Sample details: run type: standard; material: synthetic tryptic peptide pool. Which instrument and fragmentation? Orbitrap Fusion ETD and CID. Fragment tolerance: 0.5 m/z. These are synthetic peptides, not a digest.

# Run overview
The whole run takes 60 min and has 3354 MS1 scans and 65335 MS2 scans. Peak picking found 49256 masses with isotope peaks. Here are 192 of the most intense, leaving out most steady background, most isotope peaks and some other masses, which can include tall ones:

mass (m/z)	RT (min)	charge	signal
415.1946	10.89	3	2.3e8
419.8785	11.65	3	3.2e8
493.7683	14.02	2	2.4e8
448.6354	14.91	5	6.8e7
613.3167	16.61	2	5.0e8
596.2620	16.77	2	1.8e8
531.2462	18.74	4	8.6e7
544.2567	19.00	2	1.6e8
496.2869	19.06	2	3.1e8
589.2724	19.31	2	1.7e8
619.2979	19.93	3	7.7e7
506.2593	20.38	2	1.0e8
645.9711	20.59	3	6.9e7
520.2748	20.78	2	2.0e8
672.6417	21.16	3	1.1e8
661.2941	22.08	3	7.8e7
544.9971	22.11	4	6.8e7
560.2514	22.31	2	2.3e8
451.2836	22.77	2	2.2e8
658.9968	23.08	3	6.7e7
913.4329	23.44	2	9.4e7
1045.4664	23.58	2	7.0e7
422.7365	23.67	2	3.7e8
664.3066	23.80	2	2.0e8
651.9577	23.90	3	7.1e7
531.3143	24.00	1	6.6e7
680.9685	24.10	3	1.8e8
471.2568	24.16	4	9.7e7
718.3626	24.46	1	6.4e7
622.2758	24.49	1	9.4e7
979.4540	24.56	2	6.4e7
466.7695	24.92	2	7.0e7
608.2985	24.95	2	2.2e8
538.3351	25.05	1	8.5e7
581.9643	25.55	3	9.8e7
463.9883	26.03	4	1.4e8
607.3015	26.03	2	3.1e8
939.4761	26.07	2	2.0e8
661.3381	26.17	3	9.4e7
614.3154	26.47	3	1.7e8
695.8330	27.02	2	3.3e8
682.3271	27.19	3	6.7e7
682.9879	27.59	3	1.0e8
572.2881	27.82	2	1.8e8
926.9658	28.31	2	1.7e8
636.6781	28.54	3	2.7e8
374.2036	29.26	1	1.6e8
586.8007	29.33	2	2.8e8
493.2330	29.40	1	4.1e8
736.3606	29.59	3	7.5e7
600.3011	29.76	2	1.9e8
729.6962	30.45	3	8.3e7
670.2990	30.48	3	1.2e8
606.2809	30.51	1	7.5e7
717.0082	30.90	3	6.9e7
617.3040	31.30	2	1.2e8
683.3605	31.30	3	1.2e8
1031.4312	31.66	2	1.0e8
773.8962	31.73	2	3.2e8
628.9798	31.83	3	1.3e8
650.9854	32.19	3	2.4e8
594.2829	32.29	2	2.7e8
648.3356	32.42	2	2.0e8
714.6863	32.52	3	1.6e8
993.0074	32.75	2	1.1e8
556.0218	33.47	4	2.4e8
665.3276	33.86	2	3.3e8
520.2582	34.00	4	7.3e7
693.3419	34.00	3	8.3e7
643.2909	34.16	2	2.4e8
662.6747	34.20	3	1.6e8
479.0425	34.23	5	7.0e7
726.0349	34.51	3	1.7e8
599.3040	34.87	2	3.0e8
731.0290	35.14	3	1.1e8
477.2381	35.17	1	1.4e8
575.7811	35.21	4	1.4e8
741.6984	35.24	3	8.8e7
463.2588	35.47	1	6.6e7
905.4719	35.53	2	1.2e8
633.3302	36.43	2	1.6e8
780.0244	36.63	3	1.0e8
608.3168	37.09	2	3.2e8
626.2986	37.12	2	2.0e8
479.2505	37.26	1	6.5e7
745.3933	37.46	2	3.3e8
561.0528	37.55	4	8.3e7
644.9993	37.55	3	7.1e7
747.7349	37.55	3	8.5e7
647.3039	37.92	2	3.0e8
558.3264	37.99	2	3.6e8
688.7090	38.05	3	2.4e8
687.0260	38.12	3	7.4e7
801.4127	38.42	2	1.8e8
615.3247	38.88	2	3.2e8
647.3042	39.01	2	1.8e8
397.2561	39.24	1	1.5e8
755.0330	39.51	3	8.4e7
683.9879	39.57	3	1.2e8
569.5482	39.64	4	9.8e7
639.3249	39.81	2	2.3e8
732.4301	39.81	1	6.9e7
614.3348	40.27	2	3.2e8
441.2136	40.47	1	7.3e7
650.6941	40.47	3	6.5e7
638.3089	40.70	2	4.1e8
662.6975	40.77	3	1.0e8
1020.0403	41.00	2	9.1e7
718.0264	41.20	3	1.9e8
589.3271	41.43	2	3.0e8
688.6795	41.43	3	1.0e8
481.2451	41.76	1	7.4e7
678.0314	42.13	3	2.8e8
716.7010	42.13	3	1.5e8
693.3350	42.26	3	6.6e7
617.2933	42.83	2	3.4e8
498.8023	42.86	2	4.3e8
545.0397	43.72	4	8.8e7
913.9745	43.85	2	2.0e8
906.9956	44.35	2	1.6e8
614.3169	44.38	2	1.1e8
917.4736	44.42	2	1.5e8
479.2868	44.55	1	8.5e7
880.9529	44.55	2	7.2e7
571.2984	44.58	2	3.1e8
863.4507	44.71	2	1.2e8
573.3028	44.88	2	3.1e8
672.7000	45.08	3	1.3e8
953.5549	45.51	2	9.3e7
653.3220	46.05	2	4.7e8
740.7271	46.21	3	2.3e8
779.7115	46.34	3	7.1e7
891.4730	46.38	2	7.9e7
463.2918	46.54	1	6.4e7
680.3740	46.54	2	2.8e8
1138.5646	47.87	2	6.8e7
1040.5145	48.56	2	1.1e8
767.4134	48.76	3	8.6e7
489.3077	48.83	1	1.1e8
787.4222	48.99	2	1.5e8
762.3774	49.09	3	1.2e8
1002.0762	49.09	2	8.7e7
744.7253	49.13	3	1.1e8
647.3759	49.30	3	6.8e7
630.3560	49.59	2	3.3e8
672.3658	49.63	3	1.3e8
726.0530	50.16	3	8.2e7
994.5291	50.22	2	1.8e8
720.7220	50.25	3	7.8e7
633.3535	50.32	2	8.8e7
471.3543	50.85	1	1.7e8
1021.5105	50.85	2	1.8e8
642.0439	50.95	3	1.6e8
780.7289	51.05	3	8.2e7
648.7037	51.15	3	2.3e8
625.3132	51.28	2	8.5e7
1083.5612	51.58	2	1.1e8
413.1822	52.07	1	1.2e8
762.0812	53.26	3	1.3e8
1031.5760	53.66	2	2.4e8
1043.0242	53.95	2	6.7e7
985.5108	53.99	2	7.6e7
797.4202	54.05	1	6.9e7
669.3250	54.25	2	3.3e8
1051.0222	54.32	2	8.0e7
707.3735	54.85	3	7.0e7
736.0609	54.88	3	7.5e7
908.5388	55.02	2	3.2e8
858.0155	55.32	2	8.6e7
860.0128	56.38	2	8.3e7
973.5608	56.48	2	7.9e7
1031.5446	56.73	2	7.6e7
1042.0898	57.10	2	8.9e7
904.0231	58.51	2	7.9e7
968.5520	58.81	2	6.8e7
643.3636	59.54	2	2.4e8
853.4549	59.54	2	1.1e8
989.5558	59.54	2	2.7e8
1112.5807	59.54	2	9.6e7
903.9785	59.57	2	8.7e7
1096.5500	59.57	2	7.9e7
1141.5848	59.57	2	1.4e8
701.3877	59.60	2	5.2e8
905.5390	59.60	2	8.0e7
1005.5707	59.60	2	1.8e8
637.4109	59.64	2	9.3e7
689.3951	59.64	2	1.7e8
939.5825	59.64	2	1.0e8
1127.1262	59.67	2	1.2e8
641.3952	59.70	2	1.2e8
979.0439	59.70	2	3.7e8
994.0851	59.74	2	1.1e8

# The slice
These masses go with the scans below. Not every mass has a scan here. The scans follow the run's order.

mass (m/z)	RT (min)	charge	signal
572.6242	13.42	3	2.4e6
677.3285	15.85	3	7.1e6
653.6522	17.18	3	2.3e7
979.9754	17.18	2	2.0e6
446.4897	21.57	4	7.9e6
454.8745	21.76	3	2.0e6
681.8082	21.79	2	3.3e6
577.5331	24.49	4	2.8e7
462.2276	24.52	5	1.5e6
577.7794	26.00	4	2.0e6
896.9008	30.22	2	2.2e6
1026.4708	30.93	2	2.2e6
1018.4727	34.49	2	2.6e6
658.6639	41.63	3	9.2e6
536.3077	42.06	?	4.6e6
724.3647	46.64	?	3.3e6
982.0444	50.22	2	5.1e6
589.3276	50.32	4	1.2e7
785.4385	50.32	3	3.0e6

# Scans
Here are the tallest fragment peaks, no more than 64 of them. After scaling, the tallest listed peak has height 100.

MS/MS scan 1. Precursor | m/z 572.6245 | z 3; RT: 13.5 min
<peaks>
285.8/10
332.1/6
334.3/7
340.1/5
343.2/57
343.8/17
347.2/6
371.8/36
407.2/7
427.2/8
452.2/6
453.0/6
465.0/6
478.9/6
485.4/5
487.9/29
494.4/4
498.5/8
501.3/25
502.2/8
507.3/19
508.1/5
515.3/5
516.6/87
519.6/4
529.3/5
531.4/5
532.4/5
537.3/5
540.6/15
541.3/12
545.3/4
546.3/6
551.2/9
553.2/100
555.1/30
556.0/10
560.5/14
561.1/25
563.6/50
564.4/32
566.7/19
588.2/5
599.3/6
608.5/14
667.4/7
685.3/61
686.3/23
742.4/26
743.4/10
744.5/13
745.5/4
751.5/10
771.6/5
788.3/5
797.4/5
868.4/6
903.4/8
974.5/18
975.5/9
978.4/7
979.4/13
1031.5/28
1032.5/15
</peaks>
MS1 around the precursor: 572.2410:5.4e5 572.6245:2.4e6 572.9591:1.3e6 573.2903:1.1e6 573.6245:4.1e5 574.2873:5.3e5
Fragment ions: y6^2 = 343.2, y7^2 = 371.8, y8^2 = 407.2, b9^2 = 452.2, b5 = 485.4, b10^2 = 487.9, y4 = 501.3, y4 isotope = 502.2, b11-H2O^2 = 507.3, b11^2 = 516.6, y10^2 = 529.3, precursor-H2O^3 = 566.7, y5 = 588.2, b13-H2O^2 = 599.3, b13^2 = 608.5, y6-H2O = 667.4, y6 = 685.3, y6 isotope = 686.3, y7 = 742.4, y7 isotope = 743.4, y15^2 = 751.5, b16^2 = 771.6, b8 = 788.3, b9 = 903.4, b10 = 974.5, b10 isotope = 975.5, b11 = 1031.5, b11 isotope = 1032.5
Putative peptide: ITAKASSEDAGPSPQTR (confident)

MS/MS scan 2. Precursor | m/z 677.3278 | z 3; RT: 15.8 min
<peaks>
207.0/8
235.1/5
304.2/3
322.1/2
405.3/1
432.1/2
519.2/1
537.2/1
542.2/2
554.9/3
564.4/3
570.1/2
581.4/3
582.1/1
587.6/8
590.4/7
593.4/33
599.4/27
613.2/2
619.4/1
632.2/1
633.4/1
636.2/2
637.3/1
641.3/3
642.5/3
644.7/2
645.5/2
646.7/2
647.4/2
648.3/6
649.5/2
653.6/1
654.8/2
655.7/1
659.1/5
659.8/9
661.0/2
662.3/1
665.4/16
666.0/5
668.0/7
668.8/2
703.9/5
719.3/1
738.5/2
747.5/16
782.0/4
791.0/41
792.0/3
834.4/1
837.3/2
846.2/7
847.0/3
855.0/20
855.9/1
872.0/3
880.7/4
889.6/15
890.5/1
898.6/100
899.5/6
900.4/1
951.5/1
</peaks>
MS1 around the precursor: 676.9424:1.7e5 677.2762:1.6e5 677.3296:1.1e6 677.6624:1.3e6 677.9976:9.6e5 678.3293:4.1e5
Fragment ions: a2 = 207.0, b2 = 235.1, b3-H2O = 304.2, y10^2 = 554.9, y11^2 = 590.4, y17-H2O^3 = 593.4, y17^3 = 599.4, y6 = 641.3, y13^2 = 703.9, y14^2 = 747.5, y15^2 = 791.0, y16^2 = 855.0, y17-H2O^2 = 889.6, y17^2 = 898.6
Putative peptide: SFSQSSNLATHQTVHSGNK (confident)

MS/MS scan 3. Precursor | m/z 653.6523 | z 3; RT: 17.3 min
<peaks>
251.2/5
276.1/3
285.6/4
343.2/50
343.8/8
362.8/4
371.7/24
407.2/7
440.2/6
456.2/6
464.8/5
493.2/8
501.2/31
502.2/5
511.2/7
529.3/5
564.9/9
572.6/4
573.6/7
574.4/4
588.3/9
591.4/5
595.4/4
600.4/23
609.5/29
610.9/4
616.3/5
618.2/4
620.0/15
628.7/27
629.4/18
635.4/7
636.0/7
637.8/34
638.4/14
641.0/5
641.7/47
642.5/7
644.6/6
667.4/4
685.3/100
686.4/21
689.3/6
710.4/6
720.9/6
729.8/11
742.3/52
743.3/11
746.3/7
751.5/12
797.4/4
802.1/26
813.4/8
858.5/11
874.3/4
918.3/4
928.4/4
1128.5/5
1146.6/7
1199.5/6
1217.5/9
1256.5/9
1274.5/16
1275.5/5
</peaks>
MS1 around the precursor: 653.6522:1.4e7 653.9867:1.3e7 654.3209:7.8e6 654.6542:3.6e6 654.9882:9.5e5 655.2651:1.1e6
Compared with scan 1, the neutral mass is about 243.08 Da heavier. Recurring here: that scan's y4, y5, y6, y6^2, y7, y7^2, y8^2 and y15^2. Shifted by that mass, divided by the ion's charge: that scan's b9 to 1146.6 (b11 here), b10 to 1217.5 (b12 here), b10^2 to 609.5 (b12^2 here), b11 to 1274.5 (b13 here), b11^2 to 637.8 (b13^2 here).
Fragment ions: y4^2 = 251.2, y2 = 276.1, y6^2 = 343.2, y7^2 = 371.7, y8^2 = 407.2, b4-H2O = 440.2, y9^2 = 464.8, y4 = 501.2, y4 isotope = 502.2, b5-H2O = 511.2, b11-H2O^2 = 564.9, y5 = 588.3, b12-H2O^2 = 600.4, b12^2 = 609.5, y12^2 = 616.3, b13-H2O^2 = 628.7, b13^2 = 637.8, y6-H2O = 667.4, y6 = 685.3, b7-H2O = 710.4, b15^2 = 729.8, y7 = 742.3, y7 isotope = 743.3, y15^2 = 751.5, b8-H2O = 797.4, y16^2 = 802.1, y8 = 813.4, y17^2 = 858.5, y9 = 928.4, b11-H2O = 1128.5, b11 = 1146.6, b12-H2O = 1199.5, b12 = 1217.5, b13-H2O = 1256.5, b13 = 1274.5, b13 isotope = 1275.5
Putative peptide: ENITAKASSEDAGPSPQTR (confident)

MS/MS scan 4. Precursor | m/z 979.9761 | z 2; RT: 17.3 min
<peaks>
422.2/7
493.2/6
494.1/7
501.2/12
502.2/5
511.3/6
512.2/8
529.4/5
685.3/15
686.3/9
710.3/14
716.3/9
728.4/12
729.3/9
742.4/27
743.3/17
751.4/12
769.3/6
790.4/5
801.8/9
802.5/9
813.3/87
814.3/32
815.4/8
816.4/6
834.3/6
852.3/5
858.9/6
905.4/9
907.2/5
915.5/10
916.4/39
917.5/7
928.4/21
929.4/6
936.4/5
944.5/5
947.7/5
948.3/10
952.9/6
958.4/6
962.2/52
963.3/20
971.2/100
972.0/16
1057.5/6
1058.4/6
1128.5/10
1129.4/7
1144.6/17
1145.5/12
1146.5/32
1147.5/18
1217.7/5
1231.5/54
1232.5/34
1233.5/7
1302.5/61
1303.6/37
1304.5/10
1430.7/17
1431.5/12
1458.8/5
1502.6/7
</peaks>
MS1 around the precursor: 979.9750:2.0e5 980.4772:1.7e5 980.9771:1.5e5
The same neutral mass as scan 3, at another charge and at about the same time. Shared peaks include that scan's b12, y4, y6, y7, y8, y9, y15^2 and y16^2.
Fragment ions: y4 = 501.2, y4 isotope = 502.2, b5-H2O = 511.3, b5-NH3 = 512.2, y6 = 685.3, b7-H2O = 710.3, y14^2 = 716.3, b7 = 728.4, y7 = 742.4, y7 isotope = 743.3, y15^2 = 751.4, y16^2 = 801.8, y8 = 813.3, y8 isotope = 814.3, b8 = 815.4, y18^2 = 915.5, y9 = 928.4, y9 isotope = 929.4, precursor-H2O^2 = 971.2, y10 = 1057.5, b11-H2O = 1128.5, y11 = 1144.6, y11 isotope = 1145.5, b11 = 1146.5, b11 isotope = 1147.5, b12 = 1217.7, y12 = 1231.5, y12 isotope = 1232.5, y13 = 1302.5, y13 isotope = 1303.6, y14 = 1430.7, y14 isotope = 1431.5, b15 = 1458.8
Putative peptide: ENITAKASSEDAGPSPQTR (confident)

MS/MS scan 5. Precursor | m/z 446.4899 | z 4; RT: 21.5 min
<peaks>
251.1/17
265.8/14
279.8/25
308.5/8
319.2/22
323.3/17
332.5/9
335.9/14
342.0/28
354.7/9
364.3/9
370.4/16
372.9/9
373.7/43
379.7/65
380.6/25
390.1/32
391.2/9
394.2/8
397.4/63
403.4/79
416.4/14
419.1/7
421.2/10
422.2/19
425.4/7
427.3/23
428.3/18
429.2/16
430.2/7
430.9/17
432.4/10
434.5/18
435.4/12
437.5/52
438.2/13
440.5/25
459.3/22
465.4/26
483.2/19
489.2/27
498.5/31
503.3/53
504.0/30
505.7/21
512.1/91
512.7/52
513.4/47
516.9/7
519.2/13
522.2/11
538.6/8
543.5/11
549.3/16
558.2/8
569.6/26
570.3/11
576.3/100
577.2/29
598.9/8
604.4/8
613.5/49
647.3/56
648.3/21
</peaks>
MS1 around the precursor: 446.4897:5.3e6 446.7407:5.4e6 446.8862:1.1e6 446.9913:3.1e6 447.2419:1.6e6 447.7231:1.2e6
Fragment ions: b2 = 251.1, y3 = 319.2, b3 = 364.3, b7^2 or b11^3 = 379.7, y4 = 390.1, y4 isotope = 391.2, b4 = 421.2, b10^2 or y16^3 = 512.1, y11^2 = 513.4, y5 = 519.2, y6 = 576.3, y6 isotope = 577.2, y13^2 = 613.5, y7 = 647.3, y7 isotope = 648.3
Putative peptide: HLIGHSLGAHLAGEAGSR (confident)

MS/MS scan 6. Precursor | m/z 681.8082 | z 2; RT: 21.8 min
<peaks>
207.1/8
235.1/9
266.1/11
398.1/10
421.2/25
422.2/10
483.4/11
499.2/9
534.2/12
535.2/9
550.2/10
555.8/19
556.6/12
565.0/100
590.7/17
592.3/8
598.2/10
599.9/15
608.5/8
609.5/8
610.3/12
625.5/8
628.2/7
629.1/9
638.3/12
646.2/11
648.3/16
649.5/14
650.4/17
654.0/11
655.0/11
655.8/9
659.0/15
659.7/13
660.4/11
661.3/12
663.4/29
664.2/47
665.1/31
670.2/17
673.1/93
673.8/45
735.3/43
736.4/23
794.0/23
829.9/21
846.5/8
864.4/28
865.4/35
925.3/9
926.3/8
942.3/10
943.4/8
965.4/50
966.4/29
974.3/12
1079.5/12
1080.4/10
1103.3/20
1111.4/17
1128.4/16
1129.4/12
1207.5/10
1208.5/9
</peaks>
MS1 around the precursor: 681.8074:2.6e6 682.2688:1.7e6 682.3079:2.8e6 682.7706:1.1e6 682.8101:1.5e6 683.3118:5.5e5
Fragment ions: a2 = 207.1, b2 = 235.1, y2-H2O = 266.1, b3 = 398.1, y3 = 421.2, y3 isotope = 422.2, y8^2 = 483.4, b4 = 499.2, y4 = 534.2, y9^2 = 565.0, b5-H2O = 610.3, b5 = 628.2, y10^2 = 638.3, y5 = 648.3, precursor-H2O^2 = 673.1, y6 = 735.3, y6 isotope = 736.4, y7-H2O = 846.5, y7 = 864.4, b8-NH3 = 925.3, b8 = 942.3, y8 = 965.4, y8 isotope = 966.4, b9 = 1079.5, b9 isotope = 1080.4, y9 = 1128.4, y9 isotope = 1129.4, b10 = 1207.5, b10 isotope = 1208.5
Putative peptide: SFYTESNLHQH (confident)

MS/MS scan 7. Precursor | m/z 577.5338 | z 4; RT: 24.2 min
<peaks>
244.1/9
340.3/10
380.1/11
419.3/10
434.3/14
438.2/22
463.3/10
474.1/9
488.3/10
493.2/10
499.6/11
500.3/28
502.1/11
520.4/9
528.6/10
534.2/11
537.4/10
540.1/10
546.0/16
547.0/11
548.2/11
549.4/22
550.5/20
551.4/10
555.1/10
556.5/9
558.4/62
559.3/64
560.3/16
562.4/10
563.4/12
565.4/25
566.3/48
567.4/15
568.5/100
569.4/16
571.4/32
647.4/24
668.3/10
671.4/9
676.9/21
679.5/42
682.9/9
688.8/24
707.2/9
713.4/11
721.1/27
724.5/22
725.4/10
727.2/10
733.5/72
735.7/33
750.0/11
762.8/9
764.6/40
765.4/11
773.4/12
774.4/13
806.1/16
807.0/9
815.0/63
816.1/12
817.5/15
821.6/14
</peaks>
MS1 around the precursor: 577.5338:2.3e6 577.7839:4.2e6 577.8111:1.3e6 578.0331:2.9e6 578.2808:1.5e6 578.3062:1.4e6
Fragment ions: y2 = 244.1, b3 = 419.3, b7^2 = 434.3, y4 = 438.2, y5 = 566.3, y5 isotope = 567.4, y11^2 = 647.4, b11^2 = 676.9, y6 = 679.5, b12^2 = 733.5, y13^2 = 764.6, b13^2 = 815.0, y14^2 = 821.6
Putative peptide: RYVC(cam)SNSFSHNLYLQGHPK (confident)

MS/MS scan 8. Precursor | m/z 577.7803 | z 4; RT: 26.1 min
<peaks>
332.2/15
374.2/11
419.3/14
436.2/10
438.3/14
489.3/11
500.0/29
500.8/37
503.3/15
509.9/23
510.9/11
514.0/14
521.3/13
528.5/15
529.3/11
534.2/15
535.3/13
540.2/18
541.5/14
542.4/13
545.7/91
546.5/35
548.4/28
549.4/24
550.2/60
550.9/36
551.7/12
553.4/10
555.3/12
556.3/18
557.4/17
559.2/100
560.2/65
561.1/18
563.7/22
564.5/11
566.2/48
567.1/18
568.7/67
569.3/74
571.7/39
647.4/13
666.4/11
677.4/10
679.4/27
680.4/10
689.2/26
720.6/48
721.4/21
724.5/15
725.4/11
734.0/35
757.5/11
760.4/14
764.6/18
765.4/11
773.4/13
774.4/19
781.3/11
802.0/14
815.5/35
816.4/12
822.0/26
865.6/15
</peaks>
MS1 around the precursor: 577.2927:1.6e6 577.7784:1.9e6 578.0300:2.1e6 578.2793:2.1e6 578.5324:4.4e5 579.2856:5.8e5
Compared with scan 7, the neutral mass is about 0.99 Da heavier. The peaks in common include scan 7's b3, y4, y5, y6, y11^2, y13^2 and y14^2.
Fragment ions: b3 = 419.3, y4 = 438.3, y5 = 566.2, y5 isotope = 567.1, y11^2 = 647.4, b5 = 666.4, b11^2 = 677.4, y6 = 679.4, y6 isotope = 680.4, b12^2 = 734.0, y13^2 = 764.6, b6 = 781.3, b13^2 = 815.5, y14^2 = 822.0, y15^2 = 865.6
Putative peptide: RYVC(cam)SN(deam)SFSHNLYLQGHPK (probable)

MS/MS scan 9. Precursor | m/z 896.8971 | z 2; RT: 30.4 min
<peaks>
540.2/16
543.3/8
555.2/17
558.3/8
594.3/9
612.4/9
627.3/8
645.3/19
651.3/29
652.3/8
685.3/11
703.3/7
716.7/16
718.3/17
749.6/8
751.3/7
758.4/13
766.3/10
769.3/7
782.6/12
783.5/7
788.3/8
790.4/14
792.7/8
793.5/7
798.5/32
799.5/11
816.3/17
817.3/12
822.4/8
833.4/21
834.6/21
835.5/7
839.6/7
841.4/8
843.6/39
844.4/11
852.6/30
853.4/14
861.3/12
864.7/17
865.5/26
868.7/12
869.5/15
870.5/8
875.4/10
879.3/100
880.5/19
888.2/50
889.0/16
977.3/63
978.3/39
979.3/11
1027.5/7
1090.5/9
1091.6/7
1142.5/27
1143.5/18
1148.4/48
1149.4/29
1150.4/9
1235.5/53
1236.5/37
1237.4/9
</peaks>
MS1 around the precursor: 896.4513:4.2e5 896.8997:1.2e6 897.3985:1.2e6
Fragment ions: b5-H2O = 540.2, b5 = 558.3, b6-H2O = 627.3, b6 = 645.3, y6 = 651.3, y6 isotope = 652.3, y13^2 = 718.3, y7 = 766.3, y15^2 = 839.6, b15^2 = 852.6, precursor-H2O^2 = 888.2, b9 = 1027.5, b10 = 1142.5, b10 isotope = 1143.5, y10 = 1148.4, y10 isotope = 1149.4, y11 = 1235.5, y11 isotope = 1236.5
Putative peptide: DLESLSPREDPEM(ox)STA (confident)

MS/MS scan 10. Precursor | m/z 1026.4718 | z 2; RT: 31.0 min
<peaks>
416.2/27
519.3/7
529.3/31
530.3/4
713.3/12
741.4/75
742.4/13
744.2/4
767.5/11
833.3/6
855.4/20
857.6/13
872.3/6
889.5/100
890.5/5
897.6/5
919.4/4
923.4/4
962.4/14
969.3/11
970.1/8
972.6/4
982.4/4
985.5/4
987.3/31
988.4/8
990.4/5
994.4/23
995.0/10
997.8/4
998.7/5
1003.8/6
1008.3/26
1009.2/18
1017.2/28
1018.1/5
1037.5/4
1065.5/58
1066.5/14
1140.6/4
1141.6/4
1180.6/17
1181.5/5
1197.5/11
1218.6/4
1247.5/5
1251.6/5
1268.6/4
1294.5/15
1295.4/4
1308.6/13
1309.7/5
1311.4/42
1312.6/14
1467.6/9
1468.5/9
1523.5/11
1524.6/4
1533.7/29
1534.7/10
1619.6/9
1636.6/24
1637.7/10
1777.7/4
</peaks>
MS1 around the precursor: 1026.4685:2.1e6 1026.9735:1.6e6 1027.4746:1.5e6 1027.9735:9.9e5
Fragment ions: y4 = 416.2, b4 = 519.3, y5 = 529.3, y5 isotope = 530.3, y7 = 741.4, y7 isotope = 742.4, b6 = 744.2, y15^2 = 767.5, y8 = 855.4, b8 = 872.3, y17^2 = 889.5, b9-H2O = 969.3, b9-H2O isotope = 970.1, b9 = 987.3, b9 isotope = 988.4, precursor-H2O^2 = 1017.2, y10 = 1065.5, y10 isotope = 1066.5, y11 = 1180.6, y11 isotope = 1181.5, b11 = 1197.5, y12 = 1251.6, b12-NH3 = 1294.5, b12-NH3 isotope = 1295.4, y13 = 1308.6, y13 isotope = 1309.7, b12 = 1311.4, b12 isotope = 1312.6, b14 = 1523.5, b14 isotope = 1524.6, y15 = 1533.7, y15 isotope = 1534.7, b15-NH3 = 1619.6, b15 = 1636.6, b15 isotope = 1637.7, y17 = 1777.7
Putative peptide: NC(cam)PM(ox)PQGADPLNPDLPSGR (confident)

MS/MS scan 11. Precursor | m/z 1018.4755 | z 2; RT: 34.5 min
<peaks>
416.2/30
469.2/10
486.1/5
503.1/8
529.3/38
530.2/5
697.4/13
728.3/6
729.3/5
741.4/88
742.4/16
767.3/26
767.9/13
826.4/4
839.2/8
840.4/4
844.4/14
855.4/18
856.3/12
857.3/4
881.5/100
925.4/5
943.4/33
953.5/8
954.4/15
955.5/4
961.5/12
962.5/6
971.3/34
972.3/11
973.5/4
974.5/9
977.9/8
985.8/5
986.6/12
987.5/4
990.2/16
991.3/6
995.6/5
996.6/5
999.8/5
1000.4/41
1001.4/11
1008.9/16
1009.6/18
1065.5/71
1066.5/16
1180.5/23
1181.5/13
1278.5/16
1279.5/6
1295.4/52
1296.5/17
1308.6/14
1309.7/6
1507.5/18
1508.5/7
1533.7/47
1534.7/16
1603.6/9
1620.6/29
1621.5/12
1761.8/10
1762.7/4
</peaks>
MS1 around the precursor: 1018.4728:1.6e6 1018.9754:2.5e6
Relative to scan 10, the neutral mass is about 15.99 Da lighter. Recurring here: scan 10's y4, y5, y7, y8, y10, y11, y13 and y15. Shifted by that mass: scan 10's b4 to 503.1, b6 to 728.3, b9 to 971.3, b12 to 1295.4, b14 to 1507.5.
Fragment ions: y4 = 416.2, b4-NH3 = 486.1, b4 = 503.1, y5 = 529.3, y5 isotope = 530.2, b6 = 728.3, y7 = 741.4, y7 isotope = 742.4, b7-H2O or y15^2 = 767.3, b8-NH3 = 839.2, b8-NH3 isotope = 840.4, y8 = 855.4, y17^2 = 881.5, y18^2 = 961.5, b9 = 971.3, b9 isotope = 972.3, precursor-H2O^2 = 1009.6, y10 = 1065.5, y10 isotope = 1066.5, y11 = 1180.5, b12-NH3 = 1278.5, b12-NH3 isotope = 1279.5, b12 = 1295.4, b12 isotope = 1296.5, y13 = 1308.6, y13 isotope = 1309.7, b14 = 1507.5, b14 isotope = 1508.5, y15 = 1533.7, y15 isotope = 1534.7, b15-NH3 = 1603.6, b15 = 1620.6, b15 isotope = 1621.5, y17 = 1761.8, y17 isotope = 1762.7
Putative peptide: NC(cam)PMPQGADPLNPDLPSGR (confident)

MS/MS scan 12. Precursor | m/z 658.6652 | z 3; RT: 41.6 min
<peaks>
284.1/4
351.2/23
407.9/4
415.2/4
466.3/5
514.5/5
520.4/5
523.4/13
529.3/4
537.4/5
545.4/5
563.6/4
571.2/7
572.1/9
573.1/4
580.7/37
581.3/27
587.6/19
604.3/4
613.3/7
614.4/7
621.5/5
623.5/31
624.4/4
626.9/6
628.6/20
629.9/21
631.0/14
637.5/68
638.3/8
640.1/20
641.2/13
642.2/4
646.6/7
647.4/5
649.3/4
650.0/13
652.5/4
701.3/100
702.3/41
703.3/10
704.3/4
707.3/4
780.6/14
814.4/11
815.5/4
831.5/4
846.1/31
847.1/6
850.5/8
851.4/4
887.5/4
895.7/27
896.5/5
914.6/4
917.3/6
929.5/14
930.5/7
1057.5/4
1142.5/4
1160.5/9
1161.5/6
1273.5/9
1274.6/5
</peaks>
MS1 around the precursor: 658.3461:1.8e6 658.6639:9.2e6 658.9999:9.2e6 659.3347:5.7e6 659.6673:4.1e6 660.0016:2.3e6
Fragment ions: b7^2 = 351.2, y8^2 = 523.4, y9^2 = 580.7, y10^2 = 637.5, b7 = 701.3, b7 isotope = 702.3, b8 = 814.4, b8 isotope = 815.5, y6 = 831.5, b15^2 = 850.5, y15^2 = 887.5, b16^2 = 914.6, b9 = 929.5, y9 = 1160.5, y9 isotope = 1161.5, y10 = 1273.5, y10 isotope = 1274.6
Putative peptide: AENTGVELDDVWELQKK (confident)

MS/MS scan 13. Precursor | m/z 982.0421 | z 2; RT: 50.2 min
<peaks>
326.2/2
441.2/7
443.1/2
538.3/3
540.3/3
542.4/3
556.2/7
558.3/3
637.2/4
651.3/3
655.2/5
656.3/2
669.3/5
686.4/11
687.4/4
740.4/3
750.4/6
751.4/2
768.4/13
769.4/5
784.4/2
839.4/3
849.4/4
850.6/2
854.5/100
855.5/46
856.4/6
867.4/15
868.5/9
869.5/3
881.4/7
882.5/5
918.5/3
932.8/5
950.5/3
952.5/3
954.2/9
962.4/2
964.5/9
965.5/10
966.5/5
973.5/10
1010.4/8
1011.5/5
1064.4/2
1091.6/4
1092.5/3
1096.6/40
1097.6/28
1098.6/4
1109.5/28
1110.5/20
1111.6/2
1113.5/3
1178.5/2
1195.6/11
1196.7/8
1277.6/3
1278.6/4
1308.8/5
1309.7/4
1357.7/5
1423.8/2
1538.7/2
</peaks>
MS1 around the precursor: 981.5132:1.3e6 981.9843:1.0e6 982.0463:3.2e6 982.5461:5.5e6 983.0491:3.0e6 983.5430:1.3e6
Fragment ions: b3 = 326.2, b4 = 441.2, b5 = 540.3, b6-H2O = 637.2, b6 = 655.2, b6 isotope = 656.3, y6-NH3 = 669.3, y6 = 686.4, y6 isotope = 687.4, b7-H2O = 750.4, b7-H2O isotope = 751.4, b7 = 768.4, b7 isotope = 769.4, a8 = 839.4, b8-H2O = 849.4, b8-H2O isotope = 850.6, y8 = 854.5, y8 isotope = 855.5, b8 = 867.4, b8 isotope = 868.5, a9 = 952.5, b9-H2O = 962.4, y9-H2O = 965.5, b10-H2O = 1091.6, b10-H2O isotope = 1092.5, y10 = 1096.6, y10 isotope = 1097.6, b10 = 1109.5, b10 isotope = 1110.5, y11 = 1195.6, y11 isotope = 1196.7, b12 = 1277.6, y12 = 1308.8, y12 isotope = 1309.7, y13 = 1423.8
Putative peptide: PLDDVDLVLEPAPTSILR (probable)

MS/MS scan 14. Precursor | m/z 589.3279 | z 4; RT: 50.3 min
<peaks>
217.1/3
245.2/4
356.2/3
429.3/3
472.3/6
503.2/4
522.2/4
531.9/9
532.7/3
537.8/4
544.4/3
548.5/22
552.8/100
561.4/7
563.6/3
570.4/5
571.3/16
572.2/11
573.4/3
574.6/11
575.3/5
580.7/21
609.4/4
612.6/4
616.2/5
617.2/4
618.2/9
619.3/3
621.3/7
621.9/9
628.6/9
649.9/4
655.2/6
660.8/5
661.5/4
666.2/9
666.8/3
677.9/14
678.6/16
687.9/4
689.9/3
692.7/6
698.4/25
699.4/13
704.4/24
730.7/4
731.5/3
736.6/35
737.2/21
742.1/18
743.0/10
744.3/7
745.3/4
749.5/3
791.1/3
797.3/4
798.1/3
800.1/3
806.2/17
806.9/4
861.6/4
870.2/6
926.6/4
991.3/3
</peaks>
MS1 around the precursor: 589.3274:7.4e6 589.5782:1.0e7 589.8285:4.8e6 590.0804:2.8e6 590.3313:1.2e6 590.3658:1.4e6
Fragment ions: a2 = 217.1, b2 = 245.2, b3-H2O = 356.2, y4 = 472.3, b4 = 503.2, b9-H2O^2 = 548.5, y14^3 = 580.7, y5 = 609.4, b5 = 616.2, y15^3 = 618.2, b15^3 = 628.6, b16^3 = 666.2, y11^2 = 677.9, y17^3 = 704.4, y18^3 = 736.6, y12^2 = 742.1, b6 = 744.3, b6 isotope = 745.3, b12^2 = 749.5, b13^2 = 800.1, y13^2 = 806.2, y14^2 = 870.2, y15^2 = 926.6
Putative peptide: FPEEIQQQIVRETFHLVLK (confident)

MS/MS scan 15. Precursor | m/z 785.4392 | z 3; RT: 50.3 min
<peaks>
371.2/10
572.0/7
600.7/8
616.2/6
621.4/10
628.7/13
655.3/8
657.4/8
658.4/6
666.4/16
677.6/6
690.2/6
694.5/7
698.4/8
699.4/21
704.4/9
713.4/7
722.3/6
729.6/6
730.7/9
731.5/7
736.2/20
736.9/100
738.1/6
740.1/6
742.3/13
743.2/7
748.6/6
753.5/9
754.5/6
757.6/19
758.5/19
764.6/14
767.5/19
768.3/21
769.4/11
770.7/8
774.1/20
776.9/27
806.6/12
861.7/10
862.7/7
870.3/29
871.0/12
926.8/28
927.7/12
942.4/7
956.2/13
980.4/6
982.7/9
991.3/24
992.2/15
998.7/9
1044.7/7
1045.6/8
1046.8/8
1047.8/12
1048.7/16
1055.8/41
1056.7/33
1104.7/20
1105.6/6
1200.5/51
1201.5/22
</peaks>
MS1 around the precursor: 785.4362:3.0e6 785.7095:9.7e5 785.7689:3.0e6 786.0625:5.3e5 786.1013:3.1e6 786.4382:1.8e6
Same neutral mass as scan 14, at another charge and at about the same time. The peaks in common include that scan's b5, y12^2, y14^2 and y15^2.
Fragment ions: y9^2 = 572.0, b5 = 616.2, y10^2 = 621.4, b18^3 = 736.9, y12^2 = 742.3, y14^2 = 870.3, y15^2 = 926.8, y16^2 = 991.3, b16^2 = 998.7, y17^2 = 1055.8
Putative peptide: FPEEIQQQIVRETFHLVLK (probable)

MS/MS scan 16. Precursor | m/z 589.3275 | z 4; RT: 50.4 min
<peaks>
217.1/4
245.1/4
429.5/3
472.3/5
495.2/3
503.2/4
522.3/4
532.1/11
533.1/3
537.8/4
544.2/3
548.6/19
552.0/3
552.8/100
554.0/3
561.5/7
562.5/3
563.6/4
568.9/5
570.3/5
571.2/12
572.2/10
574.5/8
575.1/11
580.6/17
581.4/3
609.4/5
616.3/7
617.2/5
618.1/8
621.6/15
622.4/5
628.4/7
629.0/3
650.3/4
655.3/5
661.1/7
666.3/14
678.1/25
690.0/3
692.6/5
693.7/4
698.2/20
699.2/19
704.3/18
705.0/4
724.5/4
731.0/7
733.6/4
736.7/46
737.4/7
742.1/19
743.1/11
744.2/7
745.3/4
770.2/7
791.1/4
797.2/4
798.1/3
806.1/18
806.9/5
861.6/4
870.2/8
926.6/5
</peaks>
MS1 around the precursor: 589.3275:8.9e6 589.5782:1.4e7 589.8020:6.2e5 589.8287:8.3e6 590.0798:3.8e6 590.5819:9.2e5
The same precursor as scan 14 and at about the same time. The peaks in common include scan 14's y5, y11^2, y12^2, y13^2, y14^2, y14^3, y15^2 and y17^3.
Fragment ions: a2 = 217.1, b2 = 245.1, y4 = 472.3, b4 = 503.2, b9-H2O^2 = 548.6, y14^3 = 580.6, y5 = 609.4, b5 = 616.3, y10^2 = 621.6, b16^3 = 666.3, y11^2 = 678.1, y17^3 = 704.3, y18^3 or b18^3 = 736.7, y12^2 = 742.1, y13^2 = 806.1, y14^2 = 870.2, y15^2 = 926.6
Putative peptide: FPEEIQQQIVRETFHLVLK (confident)

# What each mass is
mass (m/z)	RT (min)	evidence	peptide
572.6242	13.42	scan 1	ITAKASSEDAGPSPQTR
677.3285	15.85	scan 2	SFSQSSNLATHQTVHSGNK
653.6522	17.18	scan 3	ENITAKASSEDAGPSPQTR
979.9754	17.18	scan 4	ENITAKASSEDAGPSPQTR
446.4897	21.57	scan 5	HLIGHSLGAHLAGEAGSR
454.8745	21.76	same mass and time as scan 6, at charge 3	SFYTESNLHQH
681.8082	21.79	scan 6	SFYTESNLHQH
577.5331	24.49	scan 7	RYVC(cam)SNSFSHNLYLQGHPK
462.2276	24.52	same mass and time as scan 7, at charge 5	RYVC(cam)SNSFSHNLYLQGHPK
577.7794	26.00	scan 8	RYVC(cam)SN(deam)SFSHNLYLQGHPK
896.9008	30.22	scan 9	DLESLSPREDPEM(ox)STA
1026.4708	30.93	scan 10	NC(cam)PM(ox)PQGADPLNPDLPSGR
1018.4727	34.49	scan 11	NC(cam)PMPQGADPLNPDLPSGR
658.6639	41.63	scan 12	AENTGVELDDVWELQKK
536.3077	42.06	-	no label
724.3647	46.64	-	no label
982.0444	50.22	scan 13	PLDDVDLVLEPAPTSILR
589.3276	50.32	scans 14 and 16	FPEEIQQQIVRETFHLVLK
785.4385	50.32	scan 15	FPEEIQQQIVRETFHLVLK